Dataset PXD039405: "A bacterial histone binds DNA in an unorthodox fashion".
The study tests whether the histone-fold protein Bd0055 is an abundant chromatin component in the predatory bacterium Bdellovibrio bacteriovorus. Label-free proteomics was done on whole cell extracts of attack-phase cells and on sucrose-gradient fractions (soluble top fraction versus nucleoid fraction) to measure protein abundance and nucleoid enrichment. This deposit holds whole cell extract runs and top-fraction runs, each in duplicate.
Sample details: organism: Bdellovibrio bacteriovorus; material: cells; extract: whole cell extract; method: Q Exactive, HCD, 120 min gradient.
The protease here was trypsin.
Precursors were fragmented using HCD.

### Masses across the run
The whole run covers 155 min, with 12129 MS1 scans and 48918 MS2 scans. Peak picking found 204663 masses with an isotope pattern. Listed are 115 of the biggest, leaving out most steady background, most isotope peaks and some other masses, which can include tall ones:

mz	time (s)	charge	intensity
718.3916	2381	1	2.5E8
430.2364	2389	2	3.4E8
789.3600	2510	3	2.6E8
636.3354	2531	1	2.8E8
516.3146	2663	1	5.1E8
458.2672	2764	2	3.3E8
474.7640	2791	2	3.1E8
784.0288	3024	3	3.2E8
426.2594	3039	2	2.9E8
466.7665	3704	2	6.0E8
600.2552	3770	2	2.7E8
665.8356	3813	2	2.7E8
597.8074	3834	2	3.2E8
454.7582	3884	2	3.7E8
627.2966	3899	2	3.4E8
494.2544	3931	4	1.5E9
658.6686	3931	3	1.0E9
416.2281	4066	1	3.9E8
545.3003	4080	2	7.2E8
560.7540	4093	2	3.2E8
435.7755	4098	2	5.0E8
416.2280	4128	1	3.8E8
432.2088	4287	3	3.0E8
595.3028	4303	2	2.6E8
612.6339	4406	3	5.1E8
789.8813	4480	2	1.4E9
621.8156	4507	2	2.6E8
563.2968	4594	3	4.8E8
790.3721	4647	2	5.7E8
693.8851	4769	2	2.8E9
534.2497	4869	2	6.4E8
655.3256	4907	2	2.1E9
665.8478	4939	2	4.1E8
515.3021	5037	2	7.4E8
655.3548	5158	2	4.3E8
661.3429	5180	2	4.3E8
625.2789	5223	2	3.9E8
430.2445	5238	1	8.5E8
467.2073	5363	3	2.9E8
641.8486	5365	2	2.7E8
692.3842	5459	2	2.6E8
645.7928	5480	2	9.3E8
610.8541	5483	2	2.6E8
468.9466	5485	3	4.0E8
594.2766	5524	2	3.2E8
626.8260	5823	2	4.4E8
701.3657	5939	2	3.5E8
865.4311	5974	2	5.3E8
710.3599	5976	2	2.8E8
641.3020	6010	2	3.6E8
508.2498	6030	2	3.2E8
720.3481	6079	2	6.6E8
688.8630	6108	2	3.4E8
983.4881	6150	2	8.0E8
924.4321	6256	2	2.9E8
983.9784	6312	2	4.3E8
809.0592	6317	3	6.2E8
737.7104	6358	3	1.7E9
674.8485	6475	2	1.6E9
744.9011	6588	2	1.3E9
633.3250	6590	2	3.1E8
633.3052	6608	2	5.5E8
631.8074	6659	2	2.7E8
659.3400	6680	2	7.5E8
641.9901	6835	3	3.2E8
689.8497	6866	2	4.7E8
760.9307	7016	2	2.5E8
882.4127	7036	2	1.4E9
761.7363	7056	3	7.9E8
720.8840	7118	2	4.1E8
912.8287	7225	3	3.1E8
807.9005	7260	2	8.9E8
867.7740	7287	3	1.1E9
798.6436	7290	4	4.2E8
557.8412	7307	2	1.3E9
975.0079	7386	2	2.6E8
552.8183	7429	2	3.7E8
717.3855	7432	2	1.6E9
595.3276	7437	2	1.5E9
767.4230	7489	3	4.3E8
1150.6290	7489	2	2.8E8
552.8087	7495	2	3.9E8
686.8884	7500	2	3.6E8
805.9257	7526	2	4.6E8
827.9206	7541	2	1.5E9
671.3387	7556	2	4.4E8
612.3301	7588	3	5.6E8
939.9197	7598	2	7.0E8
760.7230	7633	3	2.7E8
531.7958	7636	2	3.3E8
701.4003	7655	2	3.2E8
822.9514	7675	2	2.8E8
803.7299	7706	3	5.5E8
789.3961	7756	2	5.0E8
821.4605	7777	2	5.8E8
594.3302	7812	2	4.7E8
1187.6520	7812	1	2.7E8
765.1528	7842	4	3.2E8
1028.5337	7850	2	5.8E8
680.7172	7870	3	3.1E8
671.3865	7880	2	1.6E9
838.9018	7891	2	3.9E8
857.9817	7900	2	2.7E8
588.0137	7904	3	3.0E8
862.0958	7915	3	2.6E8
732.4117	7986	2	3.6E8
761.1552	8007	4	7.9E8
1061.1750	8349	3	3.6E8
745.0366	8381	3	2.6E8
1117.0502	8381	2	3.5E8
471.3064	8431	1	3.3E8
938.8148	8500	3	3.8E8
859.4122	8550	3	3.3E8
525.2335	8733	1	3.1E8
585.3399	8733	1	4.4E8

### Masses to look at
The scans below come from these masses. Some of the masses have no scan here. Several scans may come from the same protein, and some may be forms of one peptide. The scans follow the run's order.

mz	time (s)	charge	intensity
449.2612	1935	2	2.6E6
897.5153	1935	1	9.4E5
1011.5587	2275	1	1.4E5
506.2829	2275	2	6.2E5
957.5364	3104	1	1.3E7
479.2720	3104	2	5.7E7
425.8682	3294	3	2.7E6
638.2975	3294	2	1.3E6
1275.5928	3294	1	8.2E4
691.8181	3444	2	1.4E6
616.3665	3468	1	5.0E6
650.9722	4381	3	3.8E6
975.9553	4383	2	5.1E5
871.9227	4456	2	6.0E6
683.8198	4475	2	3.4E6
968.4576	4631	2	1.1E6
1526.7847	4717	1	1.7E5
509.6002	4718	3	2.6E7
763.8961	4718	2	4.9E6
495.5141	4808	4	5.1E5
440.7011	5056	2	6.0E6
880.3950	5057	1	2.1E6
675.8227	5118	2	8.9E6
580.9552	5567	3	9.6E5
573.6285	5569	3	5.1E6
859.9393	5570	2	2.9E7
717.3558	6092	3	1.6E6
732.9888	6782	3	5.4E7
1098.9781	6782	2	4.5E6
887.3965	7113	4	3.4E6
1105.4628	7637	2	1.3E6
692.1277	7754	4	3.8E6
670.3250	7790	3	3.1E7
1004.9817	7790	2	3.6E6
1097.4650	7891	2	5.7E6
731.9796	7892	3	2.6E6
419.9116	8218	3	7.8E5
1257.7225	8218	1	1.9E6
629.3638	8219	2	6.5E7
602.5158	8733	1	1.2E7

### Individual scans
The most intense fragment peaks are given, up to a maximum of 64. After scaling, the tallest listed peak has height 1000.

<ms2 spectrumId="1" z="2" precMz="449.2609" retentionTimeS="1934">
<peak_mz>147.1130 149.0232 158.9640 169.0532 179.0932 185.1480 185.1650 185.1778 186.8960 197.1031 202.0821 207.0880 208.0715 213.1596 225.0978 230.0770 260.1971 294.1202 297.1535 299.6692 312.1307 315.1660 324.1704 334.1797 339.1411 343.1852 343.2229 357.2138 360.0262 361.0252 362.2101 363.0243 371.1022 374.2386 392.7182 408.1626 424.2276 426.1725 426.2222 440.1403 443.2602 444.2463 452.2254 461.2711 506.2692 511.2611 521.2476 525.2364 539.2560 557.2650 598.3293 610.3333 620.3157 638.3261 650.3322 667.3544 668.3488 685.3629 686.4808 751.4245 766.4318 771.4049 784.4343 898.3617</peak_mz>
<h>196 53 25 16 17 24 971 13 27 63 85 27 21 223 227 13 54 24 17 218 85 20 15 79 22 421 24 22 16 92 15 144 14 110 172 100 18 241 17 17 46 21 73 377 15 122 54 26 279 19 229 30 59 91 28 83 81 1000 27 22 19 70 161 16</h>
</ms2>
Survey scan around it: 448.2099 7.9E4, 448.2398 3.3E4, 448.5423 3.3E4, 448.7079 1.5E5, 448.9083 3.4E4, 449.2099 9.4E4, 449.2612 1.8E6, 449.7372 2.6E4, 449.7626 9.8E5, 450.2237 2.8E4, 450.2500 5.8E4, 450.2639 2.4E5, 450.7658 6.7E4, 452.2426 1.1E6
Top candidate: LVSHSNIK [99%]
Peak annotations: 147.11 y1, 185.17 a2, 197.10 SH-CO internal, 202.08 SN internal, 207.09 SH-H2O internal, 213.16 b2, 225.10 SH internal, 260.20 y2, 294.12 SHS-H2O internal, 297.15 SNI-H2O internal, 299.67 y5^2, 312.13 SHS internal, 315.17 SNI internal, 334.18 y6-H2O^2, 339.14 HSN internal, 343.19 y6^2, 357.21 y3-NH3, 374.24 y3, 392.72 y7^2, 426.17 SHSN internal, 443.26 y4-H2O, 444.25 y4-NH3, 452.23 HSNI internal, 461.27 y4, 506.27 b5-H2O, 598.33 y5, 610.33 a6, 620.32 b6-H2O, 638.33 b6, 667.35 y6-H2O, 685.36 y6, 784.43 y7

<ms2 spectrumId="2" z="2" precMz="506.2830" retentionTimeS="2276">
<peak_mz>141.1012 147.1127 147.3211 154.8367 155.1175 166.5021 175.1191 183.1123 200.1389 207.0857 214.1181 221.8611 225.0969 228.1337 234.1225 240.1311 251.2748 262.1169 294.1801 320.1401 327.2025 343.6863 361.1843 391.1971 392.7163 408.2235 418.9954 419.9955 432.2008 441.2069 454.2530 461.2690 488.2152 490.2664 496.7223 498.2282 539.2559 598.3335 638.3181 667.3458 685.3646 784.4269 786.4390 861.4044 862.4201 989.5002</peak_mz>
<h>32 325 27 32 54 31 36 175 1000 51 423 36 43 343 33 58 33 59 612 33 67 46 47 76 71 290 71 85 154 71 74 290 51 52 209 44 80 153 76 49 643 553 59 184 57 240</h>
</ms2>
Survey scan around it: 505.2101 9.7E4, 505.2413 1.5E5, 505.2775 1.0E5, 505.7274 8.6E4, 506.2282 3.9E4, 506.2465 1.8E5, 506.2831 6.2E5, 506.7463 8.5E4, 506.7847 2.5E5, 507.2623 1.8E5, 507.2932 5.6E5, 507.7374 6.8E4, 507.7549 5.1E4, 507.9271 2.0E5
Compared with scan 1, the neutral mass is about 114.04 Da heavier. The peaks in common include scan 1's y1, y4, y5, y6, y7 and y7^2. Shifted by that mass: scan 1's b2 to 327.20 (b3 here).
Top candidate: NLVSHSNIK [99%]
Peak annotations: 147.11 y1, 200.14 a2, 207.09 SH-H2O internal, 225.10 SH internal, 228.13 b2, 327.20 b3, 392.72 y7^2, 461.27 y4, 598.33 y5, 638.32 b6, 667.35 y6-H2O, 685.36 y6, 784.43 y7

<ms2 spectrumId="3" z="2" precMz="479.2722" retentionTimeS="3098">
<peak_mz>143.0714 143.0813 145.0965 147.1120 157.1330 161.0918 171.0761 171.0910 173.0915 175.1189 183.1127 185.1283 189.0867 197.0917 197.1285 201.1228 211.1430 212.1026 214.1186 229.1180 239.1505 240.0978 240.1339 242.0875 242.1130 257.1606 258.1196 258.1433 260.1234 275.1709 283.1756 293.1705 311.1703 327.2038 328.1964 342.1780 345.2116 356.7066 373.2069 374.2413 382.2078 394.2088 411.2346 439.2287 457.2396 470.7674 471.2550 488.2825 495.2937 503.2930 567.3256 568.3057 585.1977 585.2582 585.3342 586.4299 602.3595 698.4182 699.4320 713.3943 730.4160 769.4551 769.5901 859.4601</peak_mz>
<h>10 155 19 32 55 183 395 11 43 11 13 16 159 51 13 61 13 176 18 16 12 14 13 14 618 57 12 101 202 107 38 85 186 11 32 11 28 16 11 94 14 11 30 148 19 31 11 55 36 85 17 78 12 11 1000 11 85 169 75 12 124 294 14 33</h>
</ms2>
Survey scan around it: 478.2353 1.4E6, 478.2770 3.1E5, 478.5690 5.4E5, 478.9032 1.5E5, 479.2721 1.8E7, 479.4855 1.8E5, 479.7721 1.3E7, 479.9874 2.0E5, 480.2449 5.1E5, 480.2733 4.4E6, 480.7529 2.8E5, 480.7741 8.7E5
Top candidate: STALPNVQK [99%]
Peak annotations: 145.10 TA-CO internal, 147.11 y1, 157.13 AL-CO internal, 161.09 a2, 171.08 b2-H2O, 173.09 TA internal, 185.13 AL internal, 189.09 b2, 211.14 LP internal, 212.10 PN internal, 214.12 NV internal, 242.11 b3-H2O, 257.16 y2-H2O, 258.14 y2-NH3, 260.12 b3, 275.17 y2, 293.17 y5^2, 311.17 PNV internal, 342.18 NVQ internal, 345.21 a4, 373.21 b4, 374.24 y3, 439.23 PNVQ internal, 471.26 y4-NH3, 488.28 y4, 568.31 y5-NH3, 585.33 y5, 698.42 y6, 769.46 y7
Likely co-fragmented peptide: VEQVTNLR [z=2] - 175.12 y1, 229.12 b2, 503.29 y4, 602.36 y5, 730.42 y6, 859.46 y7

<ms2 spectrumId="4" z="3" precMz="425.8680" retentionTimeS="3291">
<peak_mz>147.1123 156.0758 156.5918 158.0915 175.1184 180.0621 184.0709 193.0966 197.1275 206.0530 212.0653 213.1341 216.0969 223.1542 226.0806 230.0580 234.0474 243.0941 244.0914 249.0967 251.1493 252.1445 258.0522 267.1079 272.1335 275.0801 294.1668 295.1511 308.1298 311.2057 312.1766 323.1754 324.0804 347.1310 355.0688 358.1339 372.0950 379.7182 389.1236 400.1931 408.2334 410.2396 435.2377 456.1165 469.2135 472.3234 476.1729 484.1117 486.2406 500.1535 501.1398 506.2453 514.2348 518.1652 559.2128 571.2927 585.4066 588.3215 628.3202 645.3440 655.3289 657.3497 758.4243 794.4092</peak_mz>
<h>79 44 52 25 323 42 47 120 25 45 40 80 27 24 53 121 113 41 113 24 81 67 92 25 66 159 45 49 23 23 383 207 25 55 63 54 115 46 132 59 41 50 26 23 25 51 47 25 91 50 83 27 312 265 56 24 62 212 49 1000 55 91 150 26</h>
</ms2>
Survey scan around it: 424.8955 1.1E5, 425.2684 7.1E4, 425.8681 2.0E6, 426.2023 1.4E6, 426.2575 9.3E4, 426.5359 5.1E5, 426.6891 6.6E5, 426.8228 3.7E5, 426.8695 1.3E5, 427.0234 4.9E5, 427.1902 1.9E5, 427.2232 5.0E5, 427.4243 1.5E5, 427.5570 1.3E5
Top candidate: C(+57.02)NNEIGYLHR [99%]
Peak annotations: 156.59 y2^2, 158.09 y1-NH3, 175.12 y1, 213.13 y3^2, 216.10 NE-CO internal, 223.15 LH-CO internal, 226.08 NE-H2O internal, 244.09 NE internal, 251.15 LH internal, 258.05 b2-NH3, 275.08 b2, 294.17 y2-H2O, 295.15 y2-NH3, 312.18 y2, 323.18 y5^2, 358.13 NNE internal, 372.10 b3-NH3, 379.72 y6^2, 389.12 b3, 408.23 y3-NH3, 435.24 y7-H2O^2, 500.15 b4-H2O, 501.14 b4-NH3, 518.17 b4, 571.29 y4-NH3, 588.32 y4, 628.32 y5-NH3, 645.34 y5, 758.42 y6
Likely co-fragmented peptide: RDQNYPGAIAIHHPNVAEK [z=5] - 147.11 y1, 272.13 b2, 400.19 b3, 514.23 b4, 657.35 y6, 794.41 y7

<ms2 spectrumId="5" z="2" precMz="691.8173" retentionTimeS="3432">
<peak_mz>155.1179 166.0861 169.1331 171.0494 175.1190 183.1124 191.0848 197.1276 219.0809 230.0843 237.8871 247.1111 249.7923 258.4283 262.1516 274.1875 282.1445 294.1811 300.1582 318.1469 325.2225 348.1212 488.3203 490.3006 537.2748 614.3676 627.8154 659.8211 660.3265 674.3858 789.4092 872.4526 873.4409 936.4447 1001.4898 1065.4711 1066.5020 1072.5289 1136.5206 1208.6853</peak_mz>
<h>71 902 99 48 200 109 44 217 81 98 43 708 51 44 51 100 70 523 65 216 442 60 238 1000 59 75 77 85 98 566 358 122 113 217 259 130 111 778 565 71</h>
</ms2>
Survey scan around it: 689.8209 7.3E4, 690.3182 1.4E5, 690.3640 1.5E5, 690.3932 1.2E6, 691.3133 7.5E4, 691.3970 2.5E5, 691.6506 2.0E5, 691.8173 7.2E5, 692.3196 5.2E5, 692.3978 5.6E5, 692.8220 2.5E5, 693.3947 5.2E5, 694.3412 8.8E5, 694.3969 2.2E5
Top candidate: VM(+15.99)AEM(+15.99)DGETIVR [99%]
Peak annotations: 175.12 y1, 183.11 b2-CH4SO, 247.11 b2, 274.19 y2, 318.15 b3, 348.12 M(+15.99)AE internal, 488.32 y4, 659.82 parent-CH4SO^2, 660.33 parent-CH4SO^2+i, 674.39 y6, 789.41 y7, 872.45 y8-CH4SO, 936.44 y8, 1001.49 y9-CH4SO, 1072.53 y10-CH4SO, 1136.52 y10

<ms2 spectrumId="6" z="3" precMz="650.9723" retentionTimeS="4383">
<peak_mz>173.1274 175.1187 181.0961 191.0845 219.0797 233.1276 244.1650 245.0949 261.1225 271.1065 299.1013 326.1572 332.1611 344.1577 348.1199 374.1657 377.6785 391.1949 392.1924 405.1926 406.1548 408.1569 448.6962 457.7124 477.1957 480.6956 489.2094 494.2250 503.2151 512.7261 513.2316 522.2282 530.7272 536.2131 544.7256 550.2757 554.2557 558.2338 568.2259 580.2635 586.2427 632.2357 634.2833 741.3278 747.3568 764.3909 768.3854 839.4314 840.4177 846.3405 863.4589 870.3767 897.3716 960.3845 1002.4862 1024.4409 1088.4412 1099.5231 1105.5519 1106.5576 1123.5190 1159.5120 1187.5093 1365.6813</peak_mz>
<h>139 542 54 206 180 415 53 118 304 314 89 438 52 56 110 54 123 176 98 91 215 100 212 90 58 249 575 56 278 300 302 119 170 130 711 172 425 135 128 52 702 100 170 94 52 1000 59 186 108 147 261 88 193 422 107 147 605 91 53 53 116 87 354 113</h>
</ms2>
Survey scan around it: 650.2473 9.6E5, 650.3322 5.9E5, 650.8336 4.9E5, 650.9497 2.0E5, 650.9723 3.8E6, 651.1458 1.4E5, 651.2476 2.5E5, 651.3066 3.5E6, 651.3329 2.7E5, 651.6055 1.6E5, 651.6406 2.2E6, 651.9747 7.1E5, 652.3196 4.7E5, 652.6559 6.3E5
Top candidate: M(+15.99)AETHPYNQVIPYTDR [99%]
Peak annotations: 175.12 y1, 191.08 a2, 219.08 b2, 233.13 PY-CO internal, 261.12 PY internal, 326.16 y5^2, 348.12 b3, 374.17 y3-NH3, 391.19 y3, 477.20 PYTD internal, 480.70 b8^2, 522.23 b5-CH4SO, 536.21 b9-NH3^2, 544.73 b9^2, 554.26 y4, 634.28 y5-NH3, 747.36 y6-NH3, 764.39 y6, 846.34 b7, 863.46 y7, 960.38 b8, 1024.44 b9-CH4SO, 1088.44 b9, 1105.55 y9, 1106.56 y9+i, 1123.52 b10-CH4SO, 1159.51 a10, 1187.51 b10, 1365.68 y11

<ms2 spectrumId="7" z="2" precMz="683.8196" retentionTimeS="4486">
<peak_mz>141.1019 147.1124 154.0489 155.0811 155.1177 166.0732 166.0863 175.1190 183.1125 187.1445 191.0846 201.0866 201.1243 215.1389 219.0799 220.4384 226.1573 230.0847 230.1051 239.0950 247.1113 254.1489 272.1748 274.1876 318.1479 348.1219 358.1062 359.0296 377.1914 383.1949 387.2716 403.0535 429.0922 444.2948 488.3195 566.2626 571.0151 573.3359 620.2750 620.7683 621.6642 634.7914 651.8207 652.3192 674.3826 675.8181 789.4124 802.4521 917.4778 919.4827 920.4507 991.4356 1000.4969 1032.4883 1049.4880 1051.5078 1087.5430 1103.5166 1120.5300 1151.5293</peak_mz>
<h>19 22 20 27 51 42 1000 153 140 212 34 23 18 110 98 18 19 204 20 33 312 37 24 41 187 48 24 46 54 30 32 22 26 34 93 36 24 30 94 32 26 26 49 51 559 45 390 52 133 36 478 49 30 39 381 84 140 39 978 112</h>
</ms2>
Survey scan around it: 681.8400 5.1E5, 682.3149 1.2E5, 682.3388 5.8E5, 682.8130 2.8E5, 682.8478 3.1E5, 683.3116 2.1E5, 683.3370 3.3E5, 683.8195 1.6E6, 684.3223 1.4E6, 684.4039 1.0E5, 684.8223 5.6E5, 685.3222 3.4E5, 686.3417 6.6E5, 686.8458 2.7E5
Compared with scan 5, this peptide measures about 16.00 Da lighter. The peaks in common include that scan's b2, b3, y1, y2, y4, y6 and y7. Shifted by that mass: scan 5's y8 to 920.45, y10 to 1120.53.
Top candidate: VM(+15.99)AEMDGETIVR [99%]
Peak annotations: 175.12 y1, 183.11 b2-CH4SO, 187.14 TI-CO internal, 191.08 M(+15.99)A-CO internal, 201.09 AE internal, 215.14 TI internal, 219.08 M(+15.99)A internal, 247.11 b2, 254.15 b3-CH4SO, 274.19 y2, 318.15 b3, 348.12 M(+15.99)AE internal, 383.19 b4-CH4SO, 387.27 y3, 488.32 y4, 651.82 parent-CH4SO^2, 652.32 parent-CH4SO^2+i, 674.38 y6, 789.41 y7, 920.45 y8, 1049.49 y9, 1120.53 y10

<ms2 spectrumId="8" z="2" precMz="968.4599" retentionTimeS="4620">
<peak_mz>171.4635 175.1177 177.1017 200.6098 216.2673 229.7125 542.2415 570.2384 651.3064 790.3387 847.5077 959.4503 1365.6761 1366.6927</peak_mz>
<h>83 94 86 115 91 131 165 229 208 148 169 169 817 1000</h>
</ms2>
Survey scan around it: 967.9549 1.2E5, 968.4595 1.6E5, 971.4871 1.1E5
Top candidate: MAETHPYNQVIPYTDR as its M+1 isotope [60%]; anything else [40%]
Peak annotations: 175.12 y1, 542.24 a5, 570.24 b5, 651.31 y5, 959.45 parent-NH3^2, 1365.68 y11

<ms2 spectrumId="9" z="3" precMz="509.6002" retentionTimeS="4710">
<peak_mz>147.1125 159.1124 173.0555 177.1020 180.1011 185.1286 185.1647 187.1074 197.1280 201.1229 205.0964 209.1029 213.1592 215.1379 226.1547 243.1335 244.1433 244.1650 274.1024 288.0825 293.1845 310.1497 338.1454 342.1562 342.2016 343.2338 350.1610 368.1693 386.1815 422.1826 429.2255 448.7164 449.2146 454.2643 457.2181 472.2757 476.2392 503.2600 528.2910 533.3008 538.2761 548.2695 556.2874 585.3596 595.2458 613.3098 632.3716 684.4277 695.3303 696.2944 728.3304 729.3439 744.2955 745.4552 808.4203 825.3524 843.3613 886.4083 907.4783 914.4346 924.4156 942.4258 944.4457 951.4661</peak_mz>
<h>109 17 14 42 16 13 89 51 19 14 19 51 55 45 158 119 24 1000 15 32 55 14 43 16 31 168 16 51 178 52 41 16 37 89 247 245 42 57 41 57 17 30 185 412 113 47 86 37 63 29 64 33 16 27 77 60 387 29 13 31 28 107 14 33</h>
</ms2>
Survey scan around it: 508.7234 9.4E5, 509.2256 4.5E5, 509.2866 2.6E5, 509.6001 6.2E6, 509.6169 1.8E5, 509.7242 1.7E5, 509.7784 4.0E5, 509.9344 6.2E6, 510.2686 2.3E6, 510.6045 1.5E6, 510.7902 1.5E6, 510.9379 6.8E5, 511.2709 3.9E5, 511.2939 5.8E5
Top candidate: FTHAVGDDVIEVPK [99%]
Peak annotations: 147.11 y1, 173.06 GD internal, 185.16 VI-CO internal, 197.13 VP internal, 209.10 HA internal, 213.16 VI internal, 215.14 IE-CO internal, 226.15 y2-H2O, 243.13 IE internal, 244.17 y2, 288.08 GDD internal, 293.18 y5^2, 310.15 THA internal, 342.20 VIE internal, 343.23 y3, 368.17 b3-H2O, 386.18 b3, 422.18 b8^2, 429.23 a4, 454.26 y4-H2O, 457.22 b4, 472.28 y4, 528.29 a5, 538.28 b5-H2O, 556.29 b5, 585.36 y5, 613.31 b6, 684.43 y6, 728.33 b7, 825.35 b8-H2O, 843.36 b8, 914.43 a9, 924.42 b9-H2O, 942.43 b9

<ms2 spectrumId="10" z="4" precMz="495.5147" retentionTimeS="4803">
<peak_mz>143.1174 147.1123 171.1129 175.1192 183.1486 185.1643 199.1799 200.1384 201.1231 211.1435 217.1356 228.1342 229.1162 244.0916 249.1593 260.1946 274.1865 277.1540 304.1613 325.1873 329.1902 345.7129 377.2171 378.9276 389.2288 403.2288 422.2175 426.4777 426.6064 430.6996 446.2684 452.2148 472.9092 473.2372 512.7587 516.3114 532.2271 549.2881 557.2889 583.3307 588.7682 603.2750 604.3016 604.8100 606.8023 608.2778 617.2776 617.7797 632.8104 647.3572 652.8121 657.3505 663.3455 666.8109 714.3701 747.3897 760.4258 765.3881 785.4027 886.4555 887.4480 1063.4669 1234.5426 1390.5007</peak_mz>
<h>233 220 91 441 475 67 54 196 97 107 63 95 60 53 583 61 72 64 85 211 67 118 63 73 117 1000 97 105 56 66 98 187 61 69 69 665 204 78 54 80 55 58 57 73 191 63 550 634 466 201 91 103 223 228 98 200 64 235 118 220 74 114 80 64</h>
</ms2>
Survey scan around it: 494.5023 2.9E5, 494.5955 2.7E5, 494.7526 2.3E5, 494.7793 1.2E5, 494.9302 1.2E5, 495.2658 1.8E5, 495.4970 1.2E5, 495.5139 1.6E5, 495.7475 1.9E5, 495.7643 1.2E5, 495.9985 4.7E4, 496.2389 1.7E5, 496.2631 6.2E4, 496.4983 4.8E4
Top candidate: YLPLNIGPSHTAMHGTLR as its M+1 isotope [99%]
Peak annotations: 175.12 y1, 249.16 a2, 277.15 b2, 325.19 PLN internal, 422.22 y12^3, 446.27 y4, 583.33 y5, 604.30 y11^2, 632.81 y12^2, 714.37 y6, 785.40 y7, 886.46 y8

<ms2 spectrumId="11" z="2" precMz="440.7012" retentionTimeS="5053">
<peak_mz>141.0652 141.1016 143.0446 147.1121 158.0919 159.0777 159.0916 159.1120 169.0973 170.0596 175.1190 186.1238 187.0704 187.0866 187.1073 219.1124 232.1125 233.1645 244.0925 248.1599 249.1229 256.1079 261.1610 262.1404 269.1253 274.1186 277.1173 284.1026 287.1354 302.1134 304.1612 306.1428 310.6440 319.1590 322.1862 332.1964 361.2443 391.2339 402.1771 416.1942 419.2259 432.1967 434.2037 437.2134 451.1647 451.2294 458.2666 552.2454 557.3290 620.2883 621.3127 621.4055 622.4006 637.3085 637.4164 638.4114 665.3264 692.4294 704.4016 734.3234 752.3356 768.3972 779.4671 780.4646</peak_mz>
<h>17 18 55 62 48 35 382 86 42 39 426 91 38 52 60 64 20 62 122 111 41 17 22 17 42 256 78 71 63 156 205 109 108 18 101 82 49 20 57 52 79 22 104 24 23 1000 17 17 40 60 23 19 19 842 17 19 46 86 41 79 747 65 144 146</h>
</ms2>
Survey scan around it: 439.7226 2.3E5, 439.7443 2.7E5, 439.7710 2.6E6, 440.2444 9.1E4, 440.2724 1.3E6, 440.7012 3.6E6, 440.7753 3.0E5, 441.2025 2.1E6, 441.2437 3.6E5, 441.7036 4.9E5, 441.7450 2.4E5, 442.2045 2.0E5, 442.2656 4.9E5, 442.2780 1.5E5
Top candidate: GADWFER [99%]
Peak annotations: 158.09 y1-NH3, 159.08 AD-CO internal, 159.09 imm. W, 175.12 y1, 187.07 AD internal, 244.09 b3, 249.12 FE-CO internal, 274.12 DW-CO internal, 277.12 FE internal, 287.14 y2-NH3, 302.11 DW internal, 304.16 y2, 310.64 y4-NH3^2, 319.16 y4^2, 434.20 y3-NH3, 451.23 y3, 620.29 y4-NH3, 637.31 y4, 734.32 y5-H2O, 752.34 y5

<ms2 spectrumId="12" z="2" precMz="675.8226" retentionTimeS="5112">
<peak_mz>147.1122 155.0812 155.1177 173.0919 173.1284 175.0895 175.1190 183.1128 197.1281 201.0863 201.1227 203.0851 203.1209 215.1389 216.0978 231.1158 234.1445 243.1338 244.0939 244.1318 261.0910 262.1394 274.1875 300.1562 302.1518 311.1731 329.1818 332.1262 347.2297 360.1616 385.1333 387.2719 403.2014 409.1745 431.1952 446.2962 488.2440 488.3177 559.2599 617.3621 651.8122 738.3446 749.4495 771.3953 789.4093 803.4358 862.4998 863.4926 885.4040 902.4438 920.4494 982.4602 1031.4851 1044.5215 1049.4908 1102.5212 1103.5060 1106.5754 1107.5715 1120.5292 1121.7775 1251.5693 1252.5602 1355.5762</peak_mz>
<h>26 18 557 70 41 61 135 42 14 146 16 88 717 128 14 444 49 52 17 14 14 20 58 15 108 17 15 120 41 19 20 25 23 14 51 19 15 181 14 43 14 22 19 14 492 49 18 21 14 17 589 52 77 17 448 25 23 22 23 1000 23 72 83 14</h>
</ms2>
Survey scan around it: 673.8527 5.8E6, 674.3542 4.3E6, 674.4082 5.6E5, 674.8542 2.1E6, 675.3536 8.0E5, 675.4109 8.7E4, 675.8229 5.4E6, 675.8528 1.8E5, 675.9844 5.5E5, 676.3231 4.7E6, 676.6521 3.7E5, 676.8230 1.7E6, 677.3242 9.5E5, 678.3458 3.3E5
Relative to scan 7, the neutral mass is about 15.99 Da lighter. Recurring here: scan 7's y1, y2, y3, y4, y7, y8, y9 and y10. Shifted by that mass: scan 7's b2 to 231.12, b3 to 302.15.
Top candidate: VMAEMDGETIVR [99%]
Peak annotations: 173.09 AE-CO internal, 175.09 MA-CO internal, 175.12 y1, 197.13 TI-H2O internal, 201.09 AE internal, 203.09 MA internal, 203.12 a2, 215.14 TI internal, 231.12 b2, 261.09 EM internal, 274.19 y2, 302.15 b3, 329.18 y6-NH3^2, 332.13 MAE internal, 387.27 y3, 403.20 a4, 431.20 b4, 488.32 y4, 617.36 y5, 771.40 y7-H2O, 789.41 y7, 902.44 y8-H2O, 920.45 y8, 1031.49 y9-H2O, 1049.49 y9, 1102.52 y10-H2O, 1103.51 y10-NH3, 1120.53 y10, 1251.57 y11

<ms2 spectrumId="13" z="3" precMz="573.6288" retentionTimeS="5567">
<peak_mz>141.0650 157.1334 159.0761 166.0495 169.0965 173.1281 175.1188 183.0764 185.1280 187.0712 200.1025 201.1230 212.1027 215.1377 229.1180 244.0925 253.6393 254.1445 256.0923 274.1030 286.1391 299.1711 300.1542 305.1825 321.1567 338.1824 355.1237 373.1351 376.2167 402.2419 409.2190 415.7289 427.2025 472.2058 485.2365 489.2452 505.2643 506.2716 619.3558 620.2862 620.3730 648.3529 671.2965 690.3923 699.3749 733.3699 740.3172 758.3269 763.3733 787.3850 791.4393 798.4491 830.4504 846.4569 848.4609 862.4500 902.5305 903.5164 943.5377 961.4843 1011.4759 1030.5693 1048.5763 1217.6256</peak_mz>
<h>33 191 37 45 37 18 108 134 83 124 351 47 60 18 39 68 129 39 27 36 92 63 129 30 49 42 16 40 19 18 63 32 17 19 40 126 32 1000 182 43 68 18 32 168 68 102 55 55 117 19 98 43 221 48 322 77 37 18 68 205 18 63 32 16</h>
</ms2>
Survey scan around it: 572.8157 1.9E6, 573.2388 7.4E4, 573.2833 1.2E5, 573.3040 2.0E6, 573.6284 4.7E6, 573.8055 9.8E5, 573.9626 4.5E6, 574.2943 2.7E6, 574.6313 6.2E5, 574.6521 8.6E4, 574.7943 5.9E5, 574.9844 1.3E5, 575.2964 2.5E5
Top candidate: AQVGEGESIGTAIPAYR [99%]
Peak annotations: 141.07 GT-H2O internal, 157.13 AI-CO internal, 159.08 GT internal, 169.10 PA internal, 173.13 SI-CO internal, 175.12 y1, 183.08 b2-NH3, 185.13 AI internal, 187.07 GE internal, 200.10 b2, 201.12 SI internal, 244.09 GEG internal, 253.64 y4^2, 256.09 GES-H2O internal, 274.10 GES internal, 286.14 VGE internal, 299.17 b3, 321.16 y2-NH3, 338.18 y2, 373.14 GEGE internal, 409.22 y3, 415.73 y8-H2O^2, 485.24 b5, 489.25 y4-NH3, 506.27 y4, 619.36 y5, 671.30 b7, 690.39 y6, 740.32 b8-H2O, 758.33 b8, 791.44 y7, 830.45 y8-H2O, 848.46 y8, 943.54 y9-H2O, 1011.48 b11-H2O, 1030.57 y10-H2O, 1048.58 y10

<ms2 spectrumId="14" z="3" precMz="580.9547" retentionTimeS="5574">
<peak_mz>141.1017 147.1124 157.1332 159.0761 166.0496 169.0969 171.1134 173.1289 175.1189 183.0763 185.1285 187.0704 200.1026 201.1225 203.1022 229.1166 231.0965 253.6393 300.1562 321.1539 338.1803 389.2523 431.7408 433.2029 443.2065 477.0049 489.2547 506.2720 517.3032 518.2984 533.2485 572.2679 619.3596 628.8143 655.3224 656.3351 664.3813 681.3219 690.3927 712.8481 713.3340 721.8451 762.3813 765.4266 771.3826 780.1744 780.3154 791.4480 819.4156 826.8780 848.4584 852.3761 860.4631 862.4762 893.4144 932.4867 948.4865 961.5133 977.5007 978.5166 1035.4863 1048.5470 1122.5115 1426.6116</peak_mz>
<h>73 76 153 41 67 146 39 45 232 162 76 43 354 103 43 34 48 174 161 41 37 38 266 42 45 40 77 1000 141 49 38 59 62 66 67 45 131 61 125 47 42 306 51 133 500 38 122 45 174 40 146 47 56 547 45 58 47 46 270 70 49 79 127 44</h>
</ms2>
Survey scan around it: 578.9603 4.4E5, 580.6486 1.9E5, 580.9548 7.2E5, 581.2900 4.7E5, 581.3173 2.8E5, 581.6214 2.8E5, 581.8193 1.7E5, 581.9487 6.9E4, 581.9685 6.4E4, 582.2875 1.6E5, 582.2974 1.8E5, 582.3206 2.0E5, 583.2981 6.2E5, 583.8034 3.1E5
Relative to scan 13, the neutral mass is about 21.98 Da heavier. The peaks in common include that scan's y1, y2, y4, y4^2, y5, y6, y7 and y8. Shifted by that mass: scan 13's b8 to 780.32.
Top candidate: AQVGEGESIGTAIPAYR with a sodium ion in place of a proton (+21.982 Da) (unlocalised) [90%]
Peak annotations: 141.10 PA-CO internal, 157.13 AI-CO internal, 159.08 GT internal, 169.10 PA internal, 171.11 IG internal, 173.13 SI-CO internal, 175.12 y1, 183.08 b2-NH3, 185.13 AI internal, 187.07 GE internal, 200.10 b2, 201.12 SI internal, 253.64 y4^2, 321.15 y2-NH3, 338.18 y2, 489.25 y4-NH3, 506.27 y4, 619.36 y5, 628.81 y12^2, 690.39 y6, 712.85 y14-H2O^2, 713.33 y14-NH3^2, 721.85 y14^2, 762.38 y15-H2O^2, 771.38 y15^2, 780.32 b8, 791.45 y7, 848.46 y8, 1122.51 b12

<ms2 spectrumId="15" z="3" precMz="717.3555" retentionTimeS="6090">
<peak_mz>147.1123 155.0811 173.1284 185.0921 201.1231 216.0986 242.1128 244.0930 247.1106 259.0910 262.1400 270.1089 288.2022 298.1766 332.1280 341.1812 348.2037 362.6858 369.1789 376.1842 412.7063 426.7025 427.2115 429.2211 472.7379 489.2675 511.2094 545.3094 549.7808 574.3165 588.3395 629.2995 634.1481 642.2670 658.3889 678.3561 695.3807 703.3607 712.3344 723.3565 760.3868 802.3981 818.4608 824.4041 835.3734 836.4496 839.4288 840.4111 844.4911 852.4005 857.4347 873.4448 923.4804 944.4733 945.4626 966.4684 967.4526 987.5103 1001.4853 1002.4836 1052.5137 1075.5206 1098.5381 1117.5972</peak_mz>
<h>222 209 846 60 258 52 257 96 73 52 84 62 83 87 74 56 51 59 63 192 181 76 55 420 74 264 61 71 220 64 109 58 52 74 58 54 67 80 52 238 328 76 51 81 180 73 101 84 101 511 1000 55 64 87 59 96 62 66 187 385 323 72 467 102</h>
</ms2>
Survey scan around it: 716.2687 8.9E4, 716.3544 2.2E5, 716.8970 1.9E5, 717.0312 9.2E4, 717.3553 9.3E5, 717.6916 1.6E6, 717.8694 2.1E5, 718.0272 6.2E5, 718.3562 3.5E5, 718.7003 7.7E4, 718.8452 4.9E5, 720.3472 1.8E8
Top candidate: SLPIHFNNEPGSPGDVLNDK [99%]
Peak annotations: 147.11 y1, 155.08 PG internal, 173.13 a2, 185.09 SP internal, 201.12 b2, 216.10 NE-CO internal, 242.11 PGS internal, 244.09 NE internal, 262.14 y2, 270.11 PGD internal, 298.18 b3, 348.20 b6^2, 369.18 PGDV internal, 376.18 y3, 429.22 y8^2, 472.74 y9^2, 489.27 y4, 549.78 y11^2, 588.34 y5, 695.38 b6, 703.36 y6, 723.36 PIHFNN internal, 760.39 y7, 839.43 y8-H2O, 840.41 y8-NH3, 857.43 y8, 923.48 b8, 944.47 y9, 966.47 y18-H2O^2, 1001.49 y10, 1002.48 b19^2, 1052.51 b9, 1098.54 y11

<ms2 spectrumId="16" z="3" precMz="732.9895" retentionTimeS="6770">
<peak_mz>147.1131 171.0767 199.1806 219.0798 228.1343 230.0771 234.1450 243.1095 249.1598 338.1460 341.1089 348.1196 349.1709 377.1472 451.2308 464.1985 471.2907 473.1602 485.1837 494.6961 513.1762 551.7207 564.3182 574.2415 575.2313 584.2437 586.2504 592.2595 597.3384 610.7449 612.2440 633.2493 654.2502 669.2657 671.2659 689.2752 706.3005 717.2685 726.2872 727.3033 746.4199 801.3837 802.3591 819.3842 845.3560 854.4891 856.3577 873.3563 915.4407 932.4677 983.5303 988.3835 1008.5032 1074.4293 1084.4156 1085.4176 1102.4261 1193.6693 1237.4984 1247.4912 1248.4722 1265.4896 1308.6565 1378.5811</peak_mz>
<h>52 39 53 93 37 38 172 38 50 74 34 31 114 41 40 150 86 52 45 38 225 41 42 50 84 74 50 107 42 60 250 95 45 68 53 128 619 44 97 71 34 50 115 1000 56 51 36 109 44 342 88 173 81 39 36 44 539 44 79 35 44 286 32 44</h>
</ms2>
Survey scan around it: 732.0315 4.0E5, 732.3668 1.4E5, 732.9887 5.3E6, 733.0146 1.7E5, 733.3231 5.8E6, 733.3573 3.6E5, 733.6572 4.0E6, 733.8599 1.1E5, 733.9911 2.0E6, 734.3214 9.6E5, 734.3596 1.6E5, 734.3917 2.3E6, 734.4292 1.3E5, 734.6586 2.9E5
Top candidate: DM(+15.99)EHVGGFDNFILNQDDSK [90%]
Peak annotations: 147.11 y1, 228.13 LN internal, 230.08 DN internal, 234.15 y2, 243.11 NQ internal, 349.17 y3, 377.15 FDN internal, 464.20 y4, 473.16 NQDD internal, 574.24 y5-H2O, 575.23 y5-NH3, 592.26 y5, 633.25 b11^2, 689.28 y6-NH3, 706.30 y6, 802.36 y7-NH3, 819.38 y7, 915.44 y8-NH3, 932.47 y8, 1237.50 a11, 1248.47 b11-NH3, 1265.49 b11, 1378.58 b12

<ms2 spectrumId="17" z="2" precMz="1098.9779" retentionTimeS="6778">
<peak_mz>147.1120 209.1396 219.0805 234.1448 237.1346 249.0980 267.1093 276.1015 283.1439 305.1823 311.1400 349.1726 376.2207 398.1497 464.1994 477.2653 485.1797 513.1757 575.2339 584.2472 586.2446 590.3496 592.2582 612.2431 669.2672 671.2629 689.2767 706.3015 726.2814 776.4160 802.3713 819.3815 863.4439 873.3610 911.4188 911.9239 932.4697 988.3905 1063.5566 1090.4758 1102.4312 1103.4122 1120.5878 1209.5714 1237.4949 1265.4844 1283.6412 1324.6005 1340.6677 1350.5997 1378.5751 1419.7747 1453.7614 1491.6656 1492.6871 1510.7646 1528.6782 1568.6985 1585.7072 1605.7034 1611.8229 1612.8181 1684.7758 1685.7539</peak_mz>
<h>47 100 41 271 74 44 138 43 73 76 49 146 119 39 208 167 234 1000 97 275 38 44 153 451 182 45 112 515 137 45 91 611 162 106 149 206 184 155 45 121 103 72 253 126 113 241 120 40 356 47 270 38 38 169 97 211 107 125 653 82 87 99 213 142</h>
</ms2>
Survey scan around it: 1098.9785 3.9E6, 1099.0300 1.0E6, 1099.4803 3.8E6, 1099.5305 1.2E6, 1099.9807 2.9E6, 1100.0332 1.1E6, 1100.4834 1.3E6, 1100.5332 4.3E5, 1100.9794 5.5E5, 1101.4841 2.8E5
Same neutral mass as scan 16, at another charge and at about the same time. The peaks in common include scan 16's y1, y2, y3, y4, y5, y6, y7 and y8.
Top candidate: DM(+15.99)EHVGGFDNFILNQDDSK [90%]
Peak annotations: 147.11 y1, 234.14 y2, 349.17 y3, 464.20 y4, 575.23 y5-NH3, 592.26 y5, 689.28 y6-NH3, 706.30 y6, 819.38 y7, 932.47 y8, 1090.48 parent-NH3^2, 1237.49 a11, 1265.48 b11, 1378.58 b12, 1491.67 b13, 1605.70 b14
Likely co-fragmented peptide: FYM(+15.99)QTGLGYGSLSGEITAGTK [z=2] - 305.18 y3, 311.14 b2, 376.22 y4, 477.27 y5, 590.35 y6, 776.42 y8, 863.44 y9, 1120.59 y12, 1283.64 y13, 1340.67 y14, 1453.76 y15, 1611.82 y17

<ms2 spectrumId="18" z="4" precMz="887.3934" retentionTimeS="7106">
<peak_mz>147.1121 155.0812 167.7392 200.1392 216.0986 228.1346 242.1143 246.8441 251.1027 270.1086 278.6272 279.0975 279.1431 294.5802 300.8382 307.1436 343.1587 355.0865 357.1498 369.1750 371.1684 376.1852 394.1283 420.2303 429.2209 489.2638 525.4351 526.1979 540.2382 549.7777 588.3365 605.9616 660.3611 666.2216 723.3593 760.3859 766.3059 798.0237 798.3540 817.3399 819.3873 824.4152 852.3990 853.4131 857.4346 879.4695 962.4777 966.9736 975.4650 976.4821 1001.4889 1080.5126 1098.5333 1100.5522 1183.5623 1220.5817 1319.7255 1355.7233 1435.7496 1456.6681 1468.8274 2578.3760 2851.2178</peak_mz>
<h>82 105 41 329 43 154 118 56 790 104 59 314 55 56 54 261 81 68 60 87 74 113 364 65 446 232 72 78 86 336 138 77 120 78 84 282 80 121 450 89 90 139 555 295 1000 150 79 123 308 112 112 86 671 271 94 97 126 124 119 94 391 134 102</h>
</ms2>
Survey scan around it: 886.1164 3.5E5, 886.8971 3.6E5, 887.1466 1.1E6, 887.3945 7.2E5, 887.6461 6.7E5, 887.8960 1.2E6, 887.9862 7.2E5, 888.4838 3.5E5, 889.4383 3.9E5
Top candidate: DYDANNQQAC(+57.02)TN(+0.98)SLPIHFNNEPGSPGDVLNDK as its M+1 isotope [50%]; DYDAN(+0.98)NQQAC(+57.02)TNSLPIHFNNEPGSPGDVLNDK as its M+1 isotope [10%]; DYDANN(+0.98)QQAC(+57.02)TNSLPIHFNNEPGSPGDVLNDK as its M+1 isotope [10%]; anything else [30%]
Peak annotations (top candidate): 147.11 y1, 155.08 PG internal, 200.14 LN-CO internal, 228.13 LN internal, 242.11 PGS internal, 251.10 a2, 270.11 PGD internal, 279.10 b2, 343.16 LND internal, 357.15 NNQ internal, 369.18 PGDV internal, 371.17 NQQ internal, 376.19 y3, 394.13 b3, 429.22 y8^2, 489.26 y4, 549.78 y11^2, 588.34 y5, 723.36 PIHFNN internal, 760.39 y7, 857.43 y8, 966.97 y18-NH3^2, 975.47 y18^2, 1001.49 y10, 1080.51 y11-H2O, 1098.53 y11, 1183.56 y22^2

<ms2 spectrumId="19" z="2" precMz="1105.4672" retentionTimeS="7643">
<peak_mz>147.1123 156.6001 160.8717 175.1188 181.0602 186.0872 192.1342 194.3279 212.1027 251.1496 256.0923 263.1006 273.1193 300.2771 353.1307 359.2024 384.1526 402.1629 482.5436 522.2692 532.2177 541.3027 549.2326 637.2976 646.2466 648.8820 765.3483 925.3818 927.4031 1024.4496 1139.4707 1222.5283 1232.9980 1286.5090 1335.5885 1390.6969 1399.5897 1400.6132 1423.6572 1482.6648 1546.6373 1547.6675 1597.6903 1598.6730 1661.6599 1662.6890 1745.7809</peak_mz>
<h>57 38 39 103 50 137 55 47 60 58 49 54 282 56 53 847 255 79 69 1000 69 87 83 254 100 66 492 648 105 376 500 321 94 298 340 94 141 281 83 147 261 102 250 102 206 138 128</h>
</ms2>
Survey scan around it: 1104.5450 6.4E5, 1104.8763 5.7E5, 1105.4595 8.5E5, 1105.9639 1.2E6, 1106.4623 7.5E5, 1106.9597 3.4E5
Top candidate: ESGQFDFLM(+15.99)DVC(+57.02)GADYPSR [99%]
Peak annotations: 175.12 y1, 186.09 GQ internal, 256.09 b3-H2O, 263.10 FD internal, 273.12 SGQ internal, 359.20 y3, 384.15 b4-H2O, 402.16 b4, 522.27 y4, 549.23 b5, 637.30 y5, 646.25 b6-H2O, 765.35 y7, 925.38 y8, 1024.45 y9, 1139.47 y10, 1286.51 y11, 1335.59 y12-CH4SO, 1399.59 y12, 1482.66 y13-CH4SO, 1546.64 y13, 1597.69 y14-CH4SO

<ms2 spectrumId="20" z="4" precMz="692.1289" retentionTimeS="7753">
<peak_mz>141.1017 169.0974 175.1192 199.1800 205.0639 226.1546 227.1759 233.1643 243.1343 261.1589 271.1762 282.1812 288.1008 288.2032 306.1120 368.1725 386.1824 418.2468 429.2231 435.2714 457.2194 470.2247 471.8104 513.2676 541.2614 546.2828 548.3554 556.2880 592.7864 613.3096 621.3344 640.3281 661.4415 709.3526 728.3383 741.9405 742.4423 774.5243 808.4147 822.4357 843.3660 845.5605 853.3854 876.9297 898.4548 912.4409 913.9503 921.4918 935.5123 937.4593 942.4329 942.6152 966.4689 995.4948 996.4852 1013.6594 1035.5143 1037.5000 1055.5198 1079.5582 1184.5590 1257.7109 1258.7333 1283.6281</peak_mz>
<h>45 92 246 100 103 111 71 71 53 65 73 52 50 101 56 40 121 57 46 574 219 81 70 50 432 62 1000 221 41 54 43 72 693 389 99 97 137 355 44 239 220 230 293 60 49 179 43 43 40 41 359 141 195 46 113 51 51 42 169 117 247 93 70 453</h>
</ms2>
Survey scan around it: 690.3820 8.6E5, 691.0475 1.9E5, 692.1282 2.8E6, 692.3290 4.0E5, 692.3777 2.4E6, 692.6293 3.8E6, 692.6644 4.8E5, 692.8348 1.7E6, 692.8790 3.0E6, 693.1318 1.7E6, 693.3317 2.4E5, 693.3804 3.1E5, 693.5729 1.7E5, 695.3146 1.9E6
Compared with scan 9, this peptide measures about 1238.71 Da heavier. Recurring here: scan 9's b3, b4, b5, b6, b7, b8 and b9.
Top candidate: FTHAVGDDVIEVPKEDAPALLLFLR [99%]
Peak annotations: 141.10 AP-CO internal, 169.10 AP internal, 175.12 y1, 199.18 LL-CO internal, 226.15 PK internal, 227.18 LL internal, 233.16 LF-CO internal, 243.13 IE internal, 261.16 LF internal, 271.18 y2-NH3, 282.18 PAL internal, 288.20 y2, 368.17 b3-H2O, 386.18 b3, 418.25 y3-NH3, 429.22 a4, 435.27 y3, 457.22 b4, 470.22 PKED internal, 471.81 y8^2, 541.26 PKEDA internal, 548.36 y4, 556.29 b5, 592.79 b11^2, 613.31 b6, 661.44 y5, 728.34 b7, 741.94 y13^2, 742.44 y13^2+i, 774.52 y6, 843.37 b8, 845.56 y7, 876.93 b16^2, 912.44 b17^2, 942.43 b9, 942.62 y8, 996.49 b19^2, 1013.66 y9, 1037.50 b10-H2O, 1055.52 b10, 1184.56 b11, 1257.71 y11, 1283.63 b12

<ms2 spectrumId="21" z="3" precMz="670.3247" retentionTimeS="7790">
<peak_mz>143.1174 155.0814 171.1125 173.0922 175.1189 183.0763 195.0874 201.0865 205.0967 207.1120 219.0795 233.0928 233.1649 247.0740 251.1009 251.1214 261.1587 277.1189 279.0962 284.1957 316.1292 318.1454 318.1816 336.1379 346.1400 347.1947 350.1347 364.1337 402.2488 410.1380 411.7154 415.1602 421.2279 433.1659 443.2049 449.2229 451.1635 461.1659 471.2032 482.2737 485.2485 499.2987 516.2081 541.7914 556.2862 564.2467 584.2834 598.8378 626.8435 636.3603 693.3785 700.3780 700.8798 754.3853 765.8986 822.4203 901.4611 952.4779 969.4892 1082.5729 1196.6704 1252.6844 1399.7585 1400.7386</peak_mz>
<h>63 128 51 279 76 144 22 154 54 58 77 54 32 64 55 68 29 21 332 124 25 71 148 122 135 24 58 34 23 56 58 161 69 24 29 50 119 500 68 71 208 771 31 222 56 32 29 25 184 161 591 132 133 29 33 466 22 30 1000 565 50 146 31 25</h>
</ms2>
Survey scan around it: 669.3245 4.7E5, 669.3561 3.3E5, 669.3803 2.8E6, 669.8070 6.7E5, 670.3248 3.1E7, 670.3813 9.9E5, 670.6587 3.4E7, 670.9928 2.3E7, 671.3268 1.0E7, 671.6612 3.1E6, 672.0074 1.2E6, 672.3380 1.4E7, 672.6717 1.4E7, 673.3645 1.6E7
Top candidate: EAYDMFGIIFEGHPNLR [99%]
Peak annotations: 143.12 GI-CO internal, 171.11 GI internal, 173.09 a2, 175.12 y1, 183.08 b2-H2O, 195.09 GH internal, 201.09 b2, 205.10 FG internal, 219.08 DM-CO internal, 233.16 IF-CO internal, 247.07 DM internal, 251.10 YD-CO internal, 261.16 IF internal, 277.12 FE internal, 279.10 YD internal, 284.20 GII internal, 318.18 FGI internal, 336.14 MFG internal, 346.14 b3-H2O, 347.19 y6^2, 350.13 AYD internal, 402.25 y3, 410.14 YDM internal, 411.72 y7^2, 449.22 MFGI internal, 451.16 DMFG internal, 461.17 b4-H2O, 482.27 y4-NH3, 485.25 y8^2, 499.30 y4, 541.79 y9^2, 626.84 y11^2, 636.36 y5, 693.38 y6, 700.38 y12^2, 700.88 y12^2+i, 765.90 y13^2, 822.42 y7, 969.49 y8, 1082.57 y9, 1252.68 y11, 1399.76 y12

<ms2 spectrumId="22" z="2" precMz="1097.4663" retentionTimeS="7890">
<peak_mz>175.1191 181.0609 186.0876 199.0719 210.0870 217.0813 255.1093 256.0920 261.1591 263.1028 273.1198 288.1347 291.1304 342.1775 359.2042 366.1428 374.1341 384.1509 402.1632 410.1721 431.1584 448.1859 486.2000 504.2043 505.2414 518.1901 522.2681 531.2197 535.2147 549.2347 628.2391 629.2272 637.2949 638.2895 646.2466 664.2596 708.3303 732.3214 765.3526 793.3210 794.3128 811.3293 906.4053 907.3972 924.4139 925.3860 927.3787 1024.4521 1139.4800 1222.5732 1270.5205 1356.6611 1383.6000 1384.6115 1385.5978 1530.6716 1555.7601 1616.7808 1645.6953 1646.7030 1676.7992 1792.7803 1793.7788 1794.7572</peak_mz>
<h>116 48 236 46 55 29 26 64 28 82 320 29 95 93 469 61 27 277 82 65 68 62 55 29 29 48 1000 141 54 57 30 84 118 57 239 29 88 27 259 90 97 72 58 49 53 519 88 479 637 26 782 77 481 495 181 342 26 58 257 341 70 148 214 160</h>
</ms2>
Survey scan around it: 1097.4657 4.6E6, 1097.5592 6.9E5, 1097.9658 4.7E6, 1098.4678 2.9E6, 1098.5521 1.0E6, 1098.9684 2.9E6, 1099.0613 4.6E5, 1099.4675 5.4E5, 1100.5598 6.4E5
Relative to scan 19, the neutral mass is about 16.00 Da lighter. The peaks in common include that scan's y1, y3, y4, y5, y7, y8, y9 and y10. Moved by the same mass: that scan's y11 to 1270.52, y12 to 1383.60.
Top candidate: ESGQFDFLMDVC(+57.02)GADYPSR [99%]
Peak annotations: 175.12 y1, 186.09 GQ internal, 199.07 b2-H2O, 217.08 b2, 255.11 SGQ-H2O internal, 256.09 b3-H2O, 261.16 FL internal, 263.10 FD internal, 273.12 SGQ internal, 342.18 y3-NH3, 359.20 y3, 384.15 b4-H2O, 402.16 b4, 410.17 FDF internal, 448.19 GQFD internal, 505.24 y4-NH3, 522.27 y4, 531.22 b5-H2O, 549.23 b5, 637.29 y5, 646.25 b6-H2O, 664.26 b6, 708.33 y6, 765.35 y7, 793.32 b7-H2O, 811.33 b7, 906.41 b8-H2O, 924.41 b8, 925.39 y8, 1024.45 y9, 1139.48 y10, 1270.52 y11, 1383.60 y12, 1384.61 y12+i, 1530.67 y13, 1645.70 y14, 1646.70 y14+i, 1792.78 y15, 1793.78 y15+i

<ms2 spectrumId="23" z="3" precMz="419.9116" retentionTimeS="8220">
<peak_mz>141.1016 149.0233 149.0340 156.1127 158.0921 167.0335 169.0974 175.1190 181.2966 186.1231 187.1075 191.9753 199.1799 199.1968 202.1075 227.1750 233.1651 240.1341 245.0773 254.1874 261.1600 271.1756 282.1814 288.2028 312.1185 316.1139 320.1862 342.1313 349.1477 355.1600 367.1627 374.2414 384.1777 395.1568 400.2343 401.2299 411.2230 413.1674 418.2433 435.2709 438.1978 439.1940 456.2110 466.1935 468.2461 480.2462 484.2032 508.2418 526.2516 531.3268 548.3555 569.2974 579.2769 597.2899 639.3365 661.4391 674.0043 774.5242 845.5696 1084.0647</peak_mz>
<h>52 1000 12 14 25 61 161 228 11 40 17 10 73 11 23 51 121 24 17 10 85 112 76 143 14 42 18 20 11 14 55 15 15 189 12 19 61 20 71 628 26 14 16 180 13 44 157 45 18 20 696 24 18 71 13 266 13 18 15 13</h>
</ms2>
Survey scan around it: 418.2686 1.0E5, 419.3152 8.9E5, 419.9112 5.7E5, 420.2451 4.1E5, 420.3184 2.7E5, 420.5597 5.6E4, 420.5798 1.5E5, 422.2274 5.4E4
Relative to scan 20, this peptide measures about 1507.77 Da lighter. The peaks in common include that scan's y1, y2, y3, y4, y5 and y6.
Top candidate: EDAPALLLFLR [99%]
Peak annotations: 141.10 AP-CO internal, 158.09 y1-NH3, 169.10 AP internal, 175.12 y1, 199.18 LL-CO internal, 227.18 LL internal, 233.17 LF-CO internal, 240.13 APA internal, 245.08 b2, 261.16 LF internal, 271.18 y2-NH3, 282.18 PAL internal, 288.20 y2, 316.11 b3, 355.16 DAPA internal, 374.24 LLF internal, 395.16 b4-H2O, 413.17 b4, 418.24 y3-NH3, 435.27 y3, 456.21 a5, 466.19 b5-H2O, 484.20 b5, 531.33 y4-NH3, 548.36 y4, 569.30 a6, 579.28 b6-H2O, 597.29 b6, 661.44 y5, 774.52 y6

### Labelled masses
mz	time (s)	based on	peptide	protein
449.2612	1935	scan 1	LVSHSNIK	rpmB
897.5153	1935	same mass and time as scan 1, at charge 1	LVSHSNIK	rpmB
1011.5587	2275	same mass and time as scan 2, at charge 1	NLVSHSNIK	rpmB
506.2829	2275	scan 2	NLVSHSNIK	rpmB
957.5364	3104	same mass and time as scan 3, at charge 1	STALPNVQK	rpmB
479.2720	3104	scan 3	STALPNVQK	rpmB
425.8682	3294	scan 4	C(+57.02)NNEIGYLHR	nuoC
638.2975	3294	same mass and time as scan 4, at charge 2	C(+57.02)NNEIGYLHR	nuoC
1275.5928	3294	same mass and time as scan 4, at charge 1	C(+57.02)NNEIGYLHR	nuoC
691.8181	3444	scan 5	VM(+15.99)AEM(+15.99)DGETIVR	nuoC
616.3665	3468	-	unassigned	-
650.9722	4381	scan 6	M(+15.99)AETHPYNQVIPYTDR	nuoC
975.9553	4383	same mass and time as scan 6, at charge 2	M(+15.99)AETHPYNQVIPYTDR	nuoC
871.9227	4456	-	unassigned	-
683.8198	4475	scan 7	VM(+15.99)AEMDGETIVR	nuoC
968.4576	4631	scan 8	MAETHPYNQVIPYTDR as its M+1 isotope (uncertain)	nuoC, if the peptide is right
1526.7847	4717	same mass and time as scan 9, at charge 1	FTHAVGDDVIEVPK	nuoC
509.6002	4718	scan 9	FTHAVGDDVIEVPK	nuoC
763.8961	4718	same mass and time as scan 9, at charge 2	FTHAVGDDVIEVPK	nuoC
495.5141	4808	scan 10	YLPLNIGPSHTAMHGTLR as its M+1 isotope	nuoC
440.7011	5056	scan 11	GADWFER	nuoC
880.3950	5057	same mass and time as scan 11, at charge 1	GADWFER	nuoC
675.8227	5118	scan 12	VMAEMDGETIVR	nuoC
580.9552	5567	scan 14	AQVGEGESIGTAIPAYR, carrying a sodium ion in place of a proton (+21.982 Da) at an undetermined site	nuoC
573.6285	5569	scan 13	AQVGEGESIGTAIPAYR	nuoC
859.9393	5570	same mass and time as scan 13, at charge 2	AQVGEGESIGTAIPAYR	nuoC
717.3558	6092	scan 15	SLPIHFNNEPGSPGDVLNDK	nuoC
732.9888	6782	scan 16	DM(+15.99)EHVGGFDNFILNQDDSK	rpmB
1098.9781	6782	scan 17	DM(+15.99)EHVGGFDNFILNQDDSK	rpmB
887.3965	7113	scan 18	DYDANNQQAC(+57.02)TN(+0.98)SLPIHFNNEPGSPGDVLNDK as its M+1 isotope (uncertain)	nuoC, if the peptide is right
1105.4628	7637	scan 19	ESGQFDFLM(+15.99)DVC(+57.02)GADYPSR	nuoC
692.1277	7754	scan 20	FTHAVGDDVIEVPKEDAPALLLFLR	nuoC
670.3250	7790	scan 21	EAYDMFGIIFEGHPNLR	nuoC
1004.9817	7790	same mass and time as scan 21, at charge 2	EAYDMFGIIFEGHPNLR	nuoC
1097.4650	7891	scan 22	ESGQFDFLMDVC(+57.02)GADYPSR	nuoC
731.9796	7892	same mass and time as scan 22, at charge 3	ESGQFDFLMDVC(+57.02)GADYPSR	nuoC
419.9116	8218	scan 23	EDAPALLLFLR	nuoC
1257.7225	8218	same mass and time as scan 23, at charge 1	EDAPALLLFLR	nuoC
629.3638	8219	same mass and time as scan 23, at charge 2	EDAPALLLFLR	nuoC
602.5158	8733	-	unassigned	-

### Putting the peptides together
- Scans 1, 2, 3, 16 and 17: 4 peptides of Large ribosomal subunit protein bL28 (rpmB, A0A1Z3NAV2). These scans cover residues 15-23, 26-34 and 57-75 of its 95 residues.
- Scans 4, 5, 6, 7, 9, 10, 11, 12, 13, 14, 15, 19, 20, 21, 22 and 23: 12 peptides of NADH-quinone oxidoreductase subunit C/D (nuoC, Q6MIR5). These scans cover residues 22-65, 88-128, 156-215 and 220-235 of its 560 residues. Scans 8 and 18 may belong here too.